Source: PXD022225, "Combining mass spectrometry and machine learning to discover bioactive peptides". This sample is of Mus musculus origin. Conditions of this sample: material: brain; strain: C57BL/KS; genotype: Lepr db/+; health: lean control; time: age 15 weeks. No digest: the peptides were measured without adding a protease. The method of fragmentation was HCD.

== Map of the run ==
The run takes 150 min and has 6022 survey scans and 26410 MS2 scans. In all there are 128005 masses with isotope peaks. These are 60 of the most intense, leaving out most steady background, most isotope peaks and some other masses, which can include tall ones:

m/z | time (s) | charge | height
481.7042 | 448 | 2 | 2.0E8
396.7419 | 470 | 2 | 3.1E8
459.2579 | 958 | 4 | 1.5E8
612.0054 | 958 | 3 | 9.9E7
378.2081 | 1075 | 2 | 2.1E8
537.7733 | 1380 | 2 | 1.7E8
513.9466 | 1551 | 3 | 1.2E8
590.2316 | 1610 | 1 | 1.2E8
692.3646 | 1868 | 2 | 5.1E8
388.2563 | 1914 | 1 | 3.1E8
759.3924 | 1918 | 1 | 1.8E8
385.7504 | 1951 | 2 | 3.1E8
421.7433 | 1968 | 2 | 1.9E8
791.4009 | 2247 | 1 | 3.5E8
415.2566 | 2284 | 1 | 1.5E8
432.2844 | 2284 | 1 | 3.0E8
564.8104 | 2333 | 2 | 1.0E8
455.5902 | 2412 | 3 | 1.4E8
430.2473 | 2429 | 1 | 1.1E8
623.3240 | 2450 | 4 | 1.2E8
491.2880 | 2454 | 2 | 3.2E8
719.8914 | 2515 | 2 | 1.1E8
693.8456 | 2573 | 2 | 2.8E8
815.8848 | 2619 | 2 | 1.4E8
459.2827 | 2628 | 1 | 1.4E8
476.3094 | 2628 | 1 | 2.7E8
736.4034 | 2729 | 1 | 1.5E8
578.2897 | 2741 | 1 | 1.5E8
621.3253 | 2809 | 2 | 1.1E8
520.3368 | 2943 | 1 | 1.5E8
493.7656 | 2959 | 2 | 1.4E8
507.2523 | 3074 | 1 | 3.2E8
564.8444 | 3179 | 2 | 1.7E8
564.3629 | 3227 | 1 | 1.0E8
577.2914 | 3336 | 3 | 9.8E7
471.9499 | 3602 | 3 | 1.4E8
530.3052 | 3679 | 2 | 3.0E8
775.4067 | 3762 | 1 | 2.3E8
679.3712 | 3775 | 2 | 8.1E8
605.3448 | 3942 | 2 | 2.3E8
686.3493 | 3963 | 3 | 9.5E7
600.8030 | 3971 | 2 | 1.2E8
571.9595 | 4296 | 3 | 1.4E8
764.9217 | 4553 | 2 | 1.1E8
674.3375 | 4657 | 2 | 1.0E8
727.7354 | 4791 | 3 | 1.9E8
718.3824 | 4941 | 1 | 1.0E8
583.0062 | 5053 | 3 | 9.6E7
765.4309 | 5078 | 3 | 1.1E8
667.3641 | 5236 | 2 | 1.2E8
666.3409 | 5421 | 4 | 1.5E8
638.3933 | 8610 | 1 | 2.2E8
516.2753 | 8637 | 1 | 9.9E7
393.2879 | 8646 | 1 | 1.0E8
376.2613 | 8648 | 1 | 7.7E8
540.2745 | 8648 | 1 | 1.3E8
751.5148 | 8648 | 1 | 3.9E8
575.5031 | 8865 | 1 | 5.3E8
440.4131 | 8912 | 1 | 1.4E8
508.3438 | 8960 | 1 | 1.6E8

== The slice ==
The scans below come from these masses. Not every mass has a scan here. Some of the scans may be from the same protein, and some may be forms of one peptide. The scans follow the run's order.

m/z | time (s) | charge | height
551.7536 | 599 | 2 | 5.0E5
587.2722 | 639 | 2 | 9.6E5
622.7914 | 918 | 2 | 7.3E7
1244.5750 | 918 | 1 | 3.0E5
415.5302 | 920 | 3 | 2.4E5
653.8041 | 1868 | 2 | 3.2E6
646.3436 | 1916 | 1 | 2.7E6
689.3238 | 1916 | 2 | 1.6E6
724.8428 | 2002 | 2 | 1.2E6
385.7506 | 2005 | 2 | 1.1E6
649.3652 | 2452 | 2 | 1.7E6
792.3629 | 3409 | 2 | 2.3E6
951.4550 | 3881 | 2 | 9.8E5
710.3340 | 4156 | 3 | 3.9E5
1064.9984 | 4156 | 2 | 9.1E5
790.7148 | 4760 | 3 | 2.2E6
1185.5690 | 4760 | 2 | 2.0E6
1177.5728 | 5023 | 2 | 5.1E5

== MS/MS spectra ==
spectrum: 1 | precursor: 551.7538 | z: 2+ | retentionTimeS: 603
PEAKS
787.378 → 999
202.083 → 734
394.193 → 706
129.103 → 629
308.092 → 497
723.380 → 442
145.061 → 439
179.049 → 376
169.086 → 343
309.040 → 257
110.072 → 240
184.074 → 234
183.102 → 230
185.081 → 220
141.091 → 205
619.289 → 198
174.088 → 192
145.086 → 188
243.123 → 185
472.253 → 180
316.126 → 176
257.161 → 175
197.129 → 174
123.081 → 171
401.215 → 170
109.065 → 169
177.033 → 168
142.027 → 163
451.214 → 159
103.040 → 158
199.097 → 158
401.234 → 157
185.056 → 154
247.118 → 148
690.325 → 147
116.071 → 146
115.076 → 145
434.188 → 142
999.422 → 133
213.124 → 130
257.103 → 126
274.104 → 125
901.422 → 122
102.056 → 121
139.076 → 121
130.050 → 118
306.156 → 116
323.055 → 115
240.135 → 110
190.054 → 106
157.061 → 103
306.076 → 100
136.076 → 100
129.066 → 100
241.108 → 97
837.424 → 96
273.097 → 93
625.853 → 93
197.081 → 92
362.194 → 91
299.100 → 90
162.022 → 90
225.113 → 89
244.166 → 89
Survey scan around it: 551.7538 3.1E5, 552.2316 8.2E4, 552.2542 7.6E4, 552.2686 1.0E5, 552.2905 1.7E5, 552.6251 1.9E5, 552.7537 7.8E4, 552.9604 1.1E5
Annotation: y3 = 401.215; y4 = 472.253; y5 = 619.289; y6 = 690.325; y7 = 787.378; y7 2+ = 394.193; y8 = 901.422; y8 2+ = 451.214; b2 = 202.083; b3 = 316.126; y1-H2O = 130.050; y7-CH4SO = 723.380; y7-CH4SO 2+ = 362.194; y8-CH4SO = 837.424; b2-H2O = 184.074; b2-NH3 = 185.056; b3-NH3 = 299.100; a2 = 174.088; imm(E) = 102.056
What it could be:
1. NSNPAM(ox)APRE - near certain
From: Somatostatin (Sst, P60041)

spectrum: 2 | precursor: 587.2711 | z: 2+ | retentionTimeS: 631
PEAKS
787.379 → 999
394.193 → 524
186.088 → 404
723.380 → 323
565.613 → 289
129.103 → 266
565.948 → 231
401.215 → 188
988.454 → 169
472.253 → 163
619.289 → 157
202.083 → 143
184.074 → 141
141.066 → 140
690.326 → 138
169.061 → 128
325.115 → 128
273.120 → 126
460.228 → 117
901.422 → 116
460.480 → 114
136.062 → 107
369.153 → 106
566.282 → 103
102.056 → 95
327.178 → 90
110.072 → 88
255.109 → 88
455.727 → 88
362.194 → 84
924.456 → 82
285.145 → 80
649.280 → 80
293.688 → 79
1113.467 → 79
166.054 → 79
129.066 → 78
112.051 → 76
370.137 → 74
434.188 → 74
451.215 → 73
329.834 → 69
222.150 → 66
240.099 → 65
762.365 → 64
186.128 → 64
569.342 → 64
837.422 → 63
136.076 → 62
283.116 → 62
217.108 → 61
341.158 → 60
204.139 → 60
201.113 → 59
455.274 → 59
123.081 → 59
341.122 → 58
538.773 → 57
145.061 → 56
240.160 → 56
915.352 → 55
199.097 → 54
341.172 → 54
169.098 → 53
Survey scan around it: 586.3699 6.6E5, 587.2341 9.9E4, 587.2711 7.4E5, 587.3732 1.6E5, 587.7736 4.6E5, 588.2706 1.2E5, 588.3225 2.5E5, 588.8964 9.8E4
Relative to scan 1, this peptide measures about 71.03 Da heavier. Shared peaks include that scan's y3, y4, y5, y6, y7, y7 2+, y8 and y8 2+. Shifted by that mass: that scan's b2 to 273.120 (b3 here).
Annotation: y3 = 401.215; y4 = 472.253; y5 = 619.289; y6 = 690.326; y7 = 787.379; y7 2+ = 394.193; y8 = 901.422; y8 2+ = 451.215; y9 = 988.454; b2 = 186.088; b3 = 273.120; y7-CH4SO = 723.380; y7-CH4SO 2+ = 362.194; y8-CH4SO = 837.422; y9-CH4SO = 924.456; b2-NH3 = 169.061; b3-H2O = 255.109; b4-H2O = 369.153; b4-NH3 = 370.137; internal PA = 169.098; internal NS-H2O = 184.074; internal NS = 202.083; imm(E) = 102.056
What it could be:
1. ANSNPAM(ox)APRE - near certain
From: Somatostatin (Sst, P60041)

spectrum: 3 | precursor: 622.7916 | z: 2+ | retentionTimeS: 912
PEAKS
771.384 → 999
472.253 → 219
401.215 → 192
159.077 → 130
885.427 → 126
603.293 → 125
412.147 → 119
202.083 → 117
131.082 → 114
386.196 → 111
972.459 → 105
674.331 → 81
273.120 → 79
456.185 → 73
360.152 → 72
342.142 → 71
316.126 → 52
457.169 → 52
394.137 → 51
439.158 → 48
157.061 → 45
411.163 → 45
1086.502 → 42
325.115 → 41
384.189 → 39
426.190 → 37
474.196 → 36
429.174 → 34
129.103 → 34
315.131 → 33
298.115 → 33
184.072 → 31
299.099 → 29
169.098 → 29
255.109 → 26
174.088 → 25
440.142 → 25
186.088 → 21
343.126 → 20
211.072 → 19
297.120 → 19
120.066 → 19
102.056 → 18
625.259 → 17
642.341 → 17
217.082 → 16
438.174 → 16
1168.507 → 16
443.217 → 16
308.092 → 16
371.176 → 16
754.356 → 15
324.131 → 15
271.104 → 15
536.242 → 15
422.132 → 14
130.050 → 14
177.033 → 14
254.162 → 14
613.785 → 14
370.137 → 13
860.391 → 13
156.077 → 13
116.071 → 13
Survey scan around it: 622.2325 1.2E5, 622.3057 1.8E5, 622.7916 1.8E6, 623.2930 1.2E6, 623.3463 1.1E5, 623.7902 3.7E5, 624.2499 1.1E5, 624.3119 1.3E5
Against scan 2, this peptide measures about 71.04 Da heavier. Shared peaks include that scan's y3 and y4. Shifted by that mass: scan 2's y8 to 972.459 (y9 here).
Annotation: y3 = 401.215; y4 = 472.253; y5 = 603.293; y6 = 674.331; y7 = 771.384; y7 2+ = 386.196; y8 = 885.427; y8 2+ = 443.217; y9 = 972.459; y10 = 1086.502; b2 = 159.077; b3 = 273.120; b4 = 360.152; b5 = 474.196; y1-H2O = 130.050; y3-NH3 = 384.189; y7-NH3 = 754.356; b3-H2O = 255.109; b4-H2O = 342.142; b4-NH3 = 343.126; b5-H2O = 456.185; b5-NH3 = 457.169; b7-NH3 = 625.259; a2 = 131.082; precursor-H2O 2+ = 613.785; internal PA = 169.098; internal NS-CO = 174.088; internal NS-H2O = 184.072; internal AN = 186.088; internal NS = 202.083; internal PR = 254.162; internal NSN-H2O = 298.115; internal NSN = 316.126; internal PAMA = 371.176; imm(E) = 102.056
What it could be:
1. SANSNPAMAPRE - near certain
From: Somatostatin (Sst, P60041)

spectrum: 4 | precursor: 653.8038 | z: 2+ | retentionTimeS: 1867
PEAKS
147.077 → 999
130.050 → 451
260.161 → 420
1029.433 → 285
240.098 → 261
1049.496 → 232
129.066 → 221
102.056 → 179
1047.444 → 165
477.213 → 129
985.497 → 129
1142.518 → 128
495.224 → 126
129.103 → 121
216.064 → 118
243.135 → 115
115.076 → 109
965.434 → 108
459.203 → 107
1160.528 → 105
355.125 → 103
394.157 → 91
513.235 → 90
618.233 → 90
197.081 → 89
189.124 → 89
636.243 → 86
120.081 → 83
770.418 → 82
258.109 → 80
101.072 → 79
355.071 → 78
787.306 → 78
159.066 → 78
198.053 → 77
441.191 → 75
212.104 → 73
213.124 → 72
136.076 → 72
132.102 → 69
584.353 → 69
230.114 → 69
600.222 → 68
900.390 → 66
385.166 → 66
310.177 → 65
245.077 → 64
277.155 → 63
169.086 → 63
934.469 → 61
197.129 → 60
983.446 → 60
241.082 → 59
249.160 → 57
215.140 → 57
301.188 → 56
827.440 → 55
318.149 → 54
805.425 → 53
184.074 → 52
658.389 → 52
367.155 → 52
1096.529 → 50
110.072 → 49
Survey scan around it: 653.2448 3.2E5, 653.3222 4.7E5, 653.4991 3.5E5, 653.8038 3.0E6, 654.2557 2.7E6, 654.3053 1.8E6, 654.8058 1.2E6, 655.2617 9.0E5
Annotation: y1 = 147.077; y2 = 260.161; y5 = 658.389; y6 = 805.425; y7 = 934.469; y8 = 1049.496; b2 = 258.109; b8 = 1047.444; b9 = 1160.528; y1-H2O = 129.066; y1-NH3 = 130.050; y2-NH3 = 243.135; y8-CH4SO = 985.497; b2-H2O = 240.098; b2-NH3 = 241.082; b3-H2O = 355.125; b6-H2O = 787.306; b6-H2O 2+ = 394.157; b7-H2O = 900.390; b8-CH4SO = 983.446; b8-H2O = 1029.433; b9-CH4SO = 1096.529; b9-H2O = 1142.518; a1 = 102.056; a2 = 230.114; internal DE = 245.077; imm(Q) = 101.072
What it could be:
1. EQDEM(ox)RLELQ - near certain
From: Somatostatin (Sst, P60041)

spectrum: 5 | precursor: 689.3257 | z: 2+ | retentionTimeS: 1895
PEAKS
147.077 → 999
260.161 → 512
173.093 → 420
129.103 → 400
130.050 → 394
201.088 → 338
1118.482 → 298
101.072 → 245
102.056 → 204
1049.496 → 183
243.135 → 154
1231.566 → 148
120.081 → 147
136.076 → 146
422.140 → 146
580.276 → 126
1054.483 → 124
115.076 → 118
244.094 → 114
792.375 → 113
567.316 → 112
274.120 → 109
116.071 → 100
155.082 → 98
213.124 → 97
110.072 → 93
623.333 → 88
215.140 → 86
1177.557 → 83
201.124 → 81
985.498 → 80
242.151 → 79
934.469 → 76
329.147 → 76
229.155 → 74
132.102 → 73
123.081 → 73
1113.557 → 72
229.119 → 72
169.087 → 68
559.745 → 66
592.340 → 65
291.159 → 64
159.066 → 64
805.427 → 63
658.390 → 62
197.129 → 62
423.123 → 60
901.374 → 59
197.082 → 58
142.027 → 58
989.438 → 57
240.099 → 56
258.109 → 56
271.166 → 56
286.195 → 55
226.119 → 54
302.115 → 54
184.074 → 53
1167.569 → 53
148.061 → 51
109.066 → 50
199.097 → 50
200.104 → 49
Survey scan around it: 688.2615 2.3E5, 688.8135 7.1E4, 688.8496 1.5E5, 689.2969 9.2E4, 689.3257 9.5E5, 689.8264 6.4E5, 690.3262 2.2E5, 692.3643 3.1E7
Compared with scan 4, this peptide measures about 71.04 Da heavier. Shared peaks include that scan's y1, y2, y5, y6, y7 and y8. Moved by the same mass: that scan's b2 to 329.147 (b3 here), b8 to 1118.482 (b9 here), b9 to 1231.566 (b10 here).
Annotation: y1 = 147.077; y2 = 260.161; y5 = 658.390; y6 = 805.427; y7 = 934.469; y8 = 1049.496; y9 = 1177.557; b2 = 201.088; b3 = 329.147; b8 = 989.438; b9 = 1118.482; b9 2+ = 559.745; b10 = 1231.566; y1-NH3 = 130.050; y2-H2O = 242.151; y2-NH3 = 243.135; y8-CH4SO = 985.498; y9-CH4SO = 1113.557; y9-H2O 2+ = 580.276; b9-CH4SO = 1054.483; b10-CH4SO = 1167.569; a2 = 173.093; internal EQ-H2O = 240.099; internal QD = 244.094; internal EQ = 258.109; imm(Q) = 101.072; imm(E) = 102.056
What it could be:
1. AEQDEM(ox)RLELQ - near certain
From: Somatostatin (Sst, P60041)

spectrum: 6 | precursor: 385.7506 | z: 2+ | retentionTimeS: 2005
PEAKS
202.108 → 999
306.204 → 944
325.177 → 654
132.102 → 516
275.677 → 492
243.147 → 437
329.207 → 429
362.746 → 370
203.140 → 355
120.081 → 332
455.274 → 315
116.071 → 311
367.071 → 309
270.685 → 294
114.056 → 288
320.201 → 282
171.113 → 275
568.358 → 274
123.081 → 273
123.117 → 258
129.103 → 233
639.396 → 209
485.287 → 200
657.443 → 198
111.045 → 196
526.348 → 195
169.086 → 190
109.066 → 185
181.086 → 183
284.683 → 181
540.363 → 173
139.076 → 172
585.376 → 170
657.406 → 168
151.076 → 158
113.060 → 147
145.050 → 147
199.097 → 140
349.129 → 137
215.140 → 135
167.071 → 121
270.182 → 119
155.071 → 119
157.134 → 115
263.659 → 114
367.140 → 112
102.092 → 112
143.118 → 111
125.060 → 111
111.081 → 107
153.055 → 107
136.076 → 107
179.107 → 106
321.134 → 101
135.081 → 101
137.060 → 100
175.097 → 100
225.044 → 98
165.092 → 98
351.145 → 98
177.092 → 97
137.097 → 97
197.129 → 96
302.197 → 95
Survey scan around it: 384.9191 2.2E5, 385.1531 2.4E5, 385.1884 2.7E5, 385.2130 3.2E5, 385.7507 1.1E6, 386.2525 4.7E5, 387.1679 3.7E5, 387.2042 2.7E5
Annotation: y1 = 132.102; y2 = 203.140; y7 = 657.406; y7 2+ = 329.207; b2 = 171.113; b5 = 455.274; b6 = 568.358; b6 2+ = 284.683; b7 = 639.396; b7 2+ = 320.201; b6-H2O 2+ = 275.677; a2 = 143.118; a6 = 540.363
What it could be:
1. LGARGIAL - toss-up
2. LGQRLAL - long shot
The evidence is split between these peptides.
From: Nucleoredoxin (Nxn, P97346), if the peptide is right

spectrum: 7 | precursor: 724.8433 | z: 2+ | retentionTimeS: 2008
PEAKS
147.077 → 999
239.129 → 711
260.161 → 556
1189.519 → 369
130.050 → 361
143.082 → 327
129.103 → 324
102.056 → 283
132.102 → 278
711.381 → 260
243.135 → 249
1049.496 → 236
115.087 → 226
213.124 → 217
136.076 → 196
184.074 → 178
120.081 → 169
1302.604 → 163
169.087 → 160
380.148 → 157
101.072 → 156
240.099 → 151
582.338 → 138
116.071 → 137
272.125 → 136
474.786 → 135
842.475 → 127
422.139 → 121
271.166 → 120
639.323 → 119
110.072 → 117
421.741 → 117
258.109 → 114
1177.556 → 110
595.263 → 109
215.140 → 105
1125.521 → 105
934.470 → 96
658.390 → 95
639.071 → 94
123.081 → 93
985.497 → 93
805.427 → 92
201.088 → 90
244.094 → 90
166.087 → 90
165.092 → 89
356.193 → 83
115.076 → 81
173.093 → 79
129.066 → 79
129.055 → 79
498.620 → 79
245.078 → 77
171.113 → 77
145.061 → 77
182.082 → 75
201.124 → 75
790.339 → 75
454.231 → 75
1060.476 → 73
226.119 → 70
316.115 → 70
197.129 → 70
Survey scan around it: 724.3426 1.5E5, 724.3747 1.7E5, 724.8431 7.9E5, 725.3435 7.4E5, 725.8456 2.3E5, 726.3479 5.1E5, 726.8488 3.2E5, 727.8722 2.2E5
Against scan 5, this peptide measures about 71.04 Da heavier. Shared peaks include scan 5's y1, y2, y5, y6, y7, y8 and y9. Shifted by that mass, divided by the ion's charge: scan 5's b2 to 272.125 (b3 here), b8 to 1060.476 (b9 here), b9 to 1189.519 (b10 here), b9 2+ to 595.263 (b10 2+ here), b10 to 1302.604 (b11 here).
Annotation: y1 = 147.077; y2 = 260.161; y5 = 658.390; y6 = 805.427; y7 = 934.470; y8 = 1049.496; y9 = 1177.556; b2 = 143.082; b3 = 272.125; b9 = 1060.476; b10 = 1189.519; b10 2+ = 595.263; b11 = 1302.604; y1-H2O = 129.066; y1-NH3 = 130.050; y2-NH3 = 243.135; y8-CH4SO = 985.497; b10-CH4SO = 1125.521; a2 = 115.087; imm(Q) = 101.072; imm(E) = 102.056
What it could be:
1. AAEQDEM(ox)RLELQ - near certain
From: Somatostatin (Sst, P60041)

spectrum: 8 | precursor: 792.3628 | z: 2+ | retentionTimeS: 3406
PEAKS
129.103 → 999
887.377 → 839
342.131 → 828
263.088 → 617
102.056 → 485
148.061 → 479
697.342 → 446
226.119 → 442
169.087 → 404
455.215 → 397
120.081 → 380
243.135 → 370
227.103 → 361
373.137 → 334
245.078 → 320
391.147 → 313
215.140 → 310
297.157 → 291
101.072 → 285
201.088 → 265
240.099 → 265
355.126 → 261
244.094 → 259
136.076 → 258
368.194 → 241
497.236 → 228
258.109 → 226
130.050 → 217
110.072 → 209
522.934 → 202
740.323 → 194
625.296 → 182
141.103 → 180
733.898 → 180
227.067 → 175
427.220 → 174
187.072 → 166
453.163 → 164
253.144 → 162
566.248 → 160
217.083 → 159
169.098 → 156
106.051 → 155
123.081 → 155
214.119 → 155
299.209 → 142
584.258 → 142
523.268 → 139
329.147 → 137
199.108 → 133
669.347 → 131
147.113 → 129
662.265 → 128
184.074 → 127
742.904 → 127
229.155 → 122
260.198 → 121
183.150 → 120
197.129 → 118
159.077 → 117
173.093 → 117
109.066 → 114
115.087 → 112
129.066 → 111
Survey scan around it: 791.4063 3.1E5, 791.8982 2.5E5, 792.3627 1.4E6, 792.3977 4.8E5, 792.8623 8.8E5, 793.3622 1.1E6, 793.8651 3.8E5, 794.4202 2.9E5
Annotation: y1 = 148.061; y2 = 263.088; y3 = 391.147; y6 = 662.265; y8 = 887.377; b2 = 243.135; b5 = 584.258; b6 = 697.342; y1-H2O = 130.050; y2-H2O = 245.078; y3-H2O = 373.137; b5-H2O = 566.248; a2 = 215.140; a6 = 669.347; internal PQA = 297.157; internal AEQ = 329.147; internal PED = 342.131; internal PQAA = 368.194; internal PEDL = 455.215; internal PQAAE = 497.236; internal PQAAEQ = 625.296; imm(Q) = 101.072; imm(E) = 102.056
What it could be:
1. LEPEDLPQAAEQDE - near certain
From: Somatostatin (Sst, P60041)

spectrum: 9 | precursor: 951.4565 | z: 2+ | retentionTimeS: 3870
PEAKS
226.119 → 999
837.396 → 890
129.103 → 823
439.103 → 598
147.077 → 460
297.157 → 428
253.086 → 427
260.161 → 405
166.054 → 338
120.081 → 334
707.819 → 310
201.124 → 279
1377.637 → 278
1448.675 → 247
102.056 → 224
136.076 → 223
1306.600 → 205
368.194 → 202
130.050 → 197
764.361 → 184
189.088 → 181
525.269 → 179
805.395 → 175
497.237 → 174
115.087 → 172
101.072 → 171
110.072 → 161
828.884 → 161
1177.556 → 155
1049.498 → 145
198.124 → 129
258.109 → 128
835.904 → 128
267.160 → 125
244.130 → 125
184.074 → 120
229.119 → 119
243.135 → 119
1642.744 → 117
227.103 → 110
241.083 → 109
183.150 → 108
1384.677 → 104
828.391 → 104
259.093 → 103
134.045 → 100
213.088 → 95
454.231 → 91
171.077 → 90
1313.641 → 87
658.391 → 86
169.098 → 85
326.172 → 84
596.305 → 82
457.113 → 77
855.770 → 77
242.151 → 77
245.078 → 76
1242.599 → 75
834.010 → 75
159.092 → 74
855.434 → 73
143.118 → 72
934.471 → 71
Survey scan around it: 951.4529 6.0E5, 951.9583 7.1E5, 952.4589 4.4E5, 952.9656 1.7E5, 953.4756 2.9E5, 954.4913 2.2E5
Compared with scan 7, the neutral mass is about 453.23 Da heavier. Shared peaks include scan 7's y1, y2, y5, y7, y8 and y9. Moved by the same mass: that scan's b2 to 596.305 (b6 here), b10 to 1642.744 (b14 here).
Annotation: y1 = 147.077; y2 = 260.161; y5 = 658.391; y7 = 934.471; y8 = 1049.498; y9 = 1177.556; y10 = 1306.600; y11 = 1377.637; y12 = 1448.675; y14 2+ = 837.396; b2 = 229.119; b3 = 326.172; b4 = 454.231; b5 = 525.269; b6 = 596.305; b14 = 1642.744; y1-NH3 = 130.050; y2-H2O = 242.151; y2-NH3 = 243.135; y10-CH4SO = 1242.599; y11-CH4SO = 1313.641; y12-CH4SO = 1384.677; y14-CH4SO 2+ = 805.395; y14-H2O 2+ = 828.391; y14-NH3 2+ = 828.884; a2 = 201.124; internal PQA = 297.157; internal PQAA = 368.194; internal PQAAE = 497.237; imm(Q) = 101.072; imm(E) = 102.056
What it could be:
1. DLPQAAEQDEM(ox)RLELQ - near certain
From: Somatostatin (Sst, P60041)

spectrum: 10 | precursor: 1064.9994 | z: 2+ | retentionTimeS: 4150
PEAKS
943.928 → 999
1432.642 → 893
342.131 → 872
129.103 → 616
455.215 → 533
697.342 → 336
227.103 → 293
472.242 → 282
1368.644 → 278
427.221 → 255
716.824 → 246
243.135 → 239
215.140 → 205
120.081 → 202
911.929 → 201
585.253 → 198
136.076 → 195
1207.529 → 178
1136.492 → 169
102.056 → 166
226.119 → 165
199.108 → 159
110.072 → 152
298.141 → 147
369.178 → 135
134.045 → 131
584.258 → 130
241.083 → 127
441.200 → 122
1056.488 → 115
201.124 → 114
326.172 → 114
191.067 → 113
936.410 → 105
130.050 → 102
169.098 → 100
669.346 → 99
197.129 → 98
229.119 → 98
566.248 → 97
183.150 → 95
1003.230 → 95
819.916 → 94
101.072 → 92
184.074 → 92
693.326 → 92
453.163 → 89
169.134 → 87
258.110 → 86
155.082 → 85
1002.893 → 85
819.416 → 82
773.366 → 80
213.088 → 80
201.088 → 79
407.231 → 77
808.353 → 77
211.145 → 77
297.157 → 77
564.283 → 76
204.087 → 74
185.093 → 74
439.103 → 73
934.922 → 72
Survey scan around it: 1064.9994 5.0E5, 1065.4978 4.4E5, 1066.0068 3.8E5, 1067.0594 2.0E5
Compared with scan 8, the neutral mass is about 545.27 Da heavier. Shared peaks include scan 8's b2, b5 and b6. Moved by the same mass: scan 8's y1 to 693.326 (y5 here), y2 to 808.353 (y6 here), y3 to 936.410 (y7 here), y6 to 1207.529 (y10 here), y8 to 1432.642 (y12 here).
Annotation: y4 = 564.283; y5 = 693.326; y6 = 808.353; y7 = 936.410; y9 = 1136.492; y10 = 1207.529; y12 = 1432.642; y12 2+ = 716.824; y13 2+ = 773.366; y16 2+ = 943.928; b2 = 243.135; b5 = 584.258; b6 = 697.342; b16 2+ = 934.922; y1-H2O = 130.050; y12-CH4SO = 1368.644; y16-CH4SO 2+ = 911.929; b5-H2O = 566.248; a2 = 215.140; a6 = 669.346; precursor-NH3 2+ = 1056.488; internal PQA = 297.157; internal DLP = 326.172; internal PED = 342.131; internal PEDL = 455.215; imm(Q) = 101.072; imm(E) = 102.056
What it could be:
1. LEPEDLPQAAEQDEM(ox)RLE - near certain
From: Somatostatin (Sst, P60041)

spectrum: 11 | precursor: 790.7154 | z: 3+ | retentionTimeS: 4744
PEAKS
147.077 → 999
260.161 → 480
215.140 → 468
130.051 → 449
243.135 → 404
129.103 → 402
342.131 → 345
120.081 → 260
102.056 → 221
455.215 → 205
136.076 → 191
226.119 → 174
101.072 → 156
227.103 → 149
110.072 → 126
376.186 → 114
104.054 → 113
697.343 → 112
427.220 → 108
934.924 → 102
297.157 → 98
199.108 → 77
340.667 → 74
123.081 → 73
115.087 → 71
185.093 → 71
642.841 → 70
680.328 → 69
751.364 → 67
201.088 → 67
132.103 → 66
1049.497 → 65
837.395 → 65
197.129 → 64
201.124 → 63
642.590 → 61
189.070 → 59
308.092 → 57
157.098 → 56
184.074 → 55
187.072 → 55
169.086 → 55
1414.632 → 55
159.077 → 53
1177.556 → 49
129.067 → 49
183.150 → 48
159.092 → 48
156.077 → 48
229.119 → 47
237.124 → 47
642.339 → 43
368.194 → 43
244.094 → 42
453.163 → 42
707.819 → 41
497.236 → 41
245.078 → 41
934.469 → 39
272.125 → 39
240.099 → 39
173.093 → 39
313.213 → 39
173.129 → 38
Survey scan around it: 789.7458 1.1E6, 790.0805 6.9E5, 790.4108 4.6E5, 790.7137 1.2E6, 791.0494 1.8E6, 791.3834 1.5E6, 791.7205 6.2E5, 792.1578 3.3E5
Relative to scan 10, the neutral mass is about 241.14 Da heavier. The peaks in common include that scan's b2, b6 and b16 2+. Moved by the same mass, divided by the ion's charge: scan 10's y5 to 934.469 (y7 here), y6 to 1049.497 (y8 here), y7 to 1177.556 (y9 here), y12 2+ to 837.395 (y14 2+ here).
Annotation: y1 = 147.077; y2 = 260.161; y7 = 934.469; y8 = 1049.497; y9 = 1177.556; y14 2+ = 837.395; b2 = 243.135; b6 = 697.343; b16 2+ = 934.924; y1-H2O = 129.067; y1-NH3 = 130.051; a2 = 215.140; internal AE-CO = 173.093; internal EP-CO = 199.108; internal AE = 201.088; internal DL-CO = 201.124; internal PQ = 226.119; internal EP = 227.103; internal DL = 229.119; internal QD = 244.094; internal ED = 245.078; internal AAE = 272.125; internal PQA = 297.157; internal PED = 342.131; internal PQAA = 368.194; internal PEDL = 455.215; internal PQAAE = 497.236; internal PEDLPQ = 680.328; imm(Q) = 101.072; imm(E) = 102.056; imm(M) = 104.054
What it could be:
1. LEPEDLPQAAEQDEM(ox)RLELQ - very likely
From: Somatostatin (Sst, P60041)

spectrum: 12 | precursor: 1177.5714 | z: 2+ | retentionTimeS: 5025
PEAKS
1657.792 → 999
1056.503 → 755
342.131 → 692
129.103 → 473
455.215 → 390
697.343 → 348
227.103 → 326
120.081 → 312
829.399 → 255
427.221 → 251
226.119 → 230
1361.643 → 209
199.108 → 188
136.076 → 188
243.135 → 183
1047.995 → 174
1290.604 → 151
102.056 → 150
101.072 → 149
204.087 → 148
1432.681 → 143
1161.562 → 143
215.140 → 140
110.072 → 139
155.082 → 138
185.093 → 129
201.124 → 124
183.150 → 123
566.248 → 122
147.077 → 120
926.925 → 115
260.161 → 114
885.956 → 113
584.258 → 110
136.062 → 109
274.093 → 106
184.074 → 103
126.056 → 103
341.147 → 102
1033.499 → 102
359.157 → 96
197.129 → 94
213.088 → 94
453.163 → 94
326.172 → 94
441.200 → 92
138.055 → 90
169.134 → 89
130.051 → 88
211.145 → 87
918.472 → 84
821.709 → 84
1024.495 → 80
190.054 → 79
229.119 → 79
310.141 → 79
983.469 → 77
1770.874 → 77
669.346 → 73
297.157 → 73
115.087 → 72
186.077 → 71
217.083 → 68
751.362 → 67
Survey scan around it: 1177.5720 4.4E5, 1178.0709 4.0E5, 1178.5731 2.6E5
Against scan 11, the neutral mass is about 16.00 Da lighter. The peaks in common include scan 11's b2, b6, y1 and y2. Shifted by that mass, divided by the ion's charge: that scan's b16 2+ to 926.925, y7 to 918.472, y8 to 1033.499, y9 to 1161.562, y14 2+ to 829.399.
Annotation: y1 = 147.077; y2 = 260.161; y7 = 918.472; y8 = 1033.499; y9 = 1161.562; y10 = 1290.604; y11 = 1361.643; y12 = 1432.681; y14 = 1657.792; y14 2+ = 829.399; y15 = 1770.874; y18 2+ = 1056.503; b2 = 243.135; b5 = 584.258; b6 = 697.343; b16 2+ = 926.925; b17 2+ = 983.469; b18 2+ = 1047.995; y1-NH3 = 130.051; b5-H2O = 566.248; a2 = 215.140; a6 = 669.346; internal LP-CO = 183.150; internal EP-CO = 199.108; internal DL-CO = 201.124; internal LP = 211.145; internal PQ = 226.119; internal EP = 227.103; internal DL = 229.119; internal PQA = 297.157; internal DLP = 326.172; internal PED = 342.131; internal PEDL = 455.215; imm(Q) = 101.072; imm(E) = 102.056
What it could be:
1. LEPEDLPQAAEQDEMRLELQ - near certain
From: Somatostatin (Sst, P60041)

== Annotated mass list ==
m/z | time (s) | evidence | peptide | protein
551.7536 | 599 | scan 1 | NSNPAM(ox)APRE | Sst
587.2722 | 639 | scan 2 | ANSNPAM(ox)APRE | Sst
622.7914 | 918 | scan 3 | SANSNPAMAPRE | Sst
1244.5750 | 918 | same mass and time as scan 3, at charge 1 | SANSNPAMAPRE | Sst
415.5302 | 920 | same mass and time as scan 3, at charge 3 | SANSNPAMAPRE | Sst
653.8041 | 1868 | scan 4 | EQDEM(ox)RLELQ | Sst
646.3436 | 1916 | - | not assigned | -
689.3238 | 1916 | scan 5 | AEQDEM(ox)RLELQ | Sst
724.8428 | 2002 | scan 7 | AAEQDEM(ox)RLELQ | Sst
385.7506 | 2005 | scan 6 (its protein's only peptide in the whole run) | LGARGIAL (uncertain) | Nxn, if the peptide is right (rests on one peptide)
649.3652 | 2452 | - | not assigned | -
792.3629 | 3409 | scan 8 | LEPEDLPQAAEQDE | Sst
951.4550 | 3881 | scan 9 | DLPQAAEQDEM(ox)RLELQ | Sst
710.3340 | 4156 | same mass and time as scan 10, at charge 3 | LEPEDLPQAAEQDEM(ox)RLE | Sst
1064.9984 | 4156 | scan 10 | LEPEDLPQAAEQDEM(ox)RLE | Sst
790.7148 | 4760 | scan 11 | LEPEDLPQAAEQDEM(ox)RLELQ | Sst
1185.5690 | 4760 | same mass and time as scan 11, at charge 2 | LEPEDLPQAAEQDEM(ox)RLELQ | Sst
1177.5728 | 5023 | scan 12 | LEPEDLPQAAEQDEMRLELQ | Sst

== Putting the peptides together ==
- Scans 1, 2, 3, 4, 5, 7, 8, 9, 10, 11 and 12: 10 peptides of Somatostatin (Sst, P60041). These scans cover residues 68-87 and 89-100 of its 116 residues.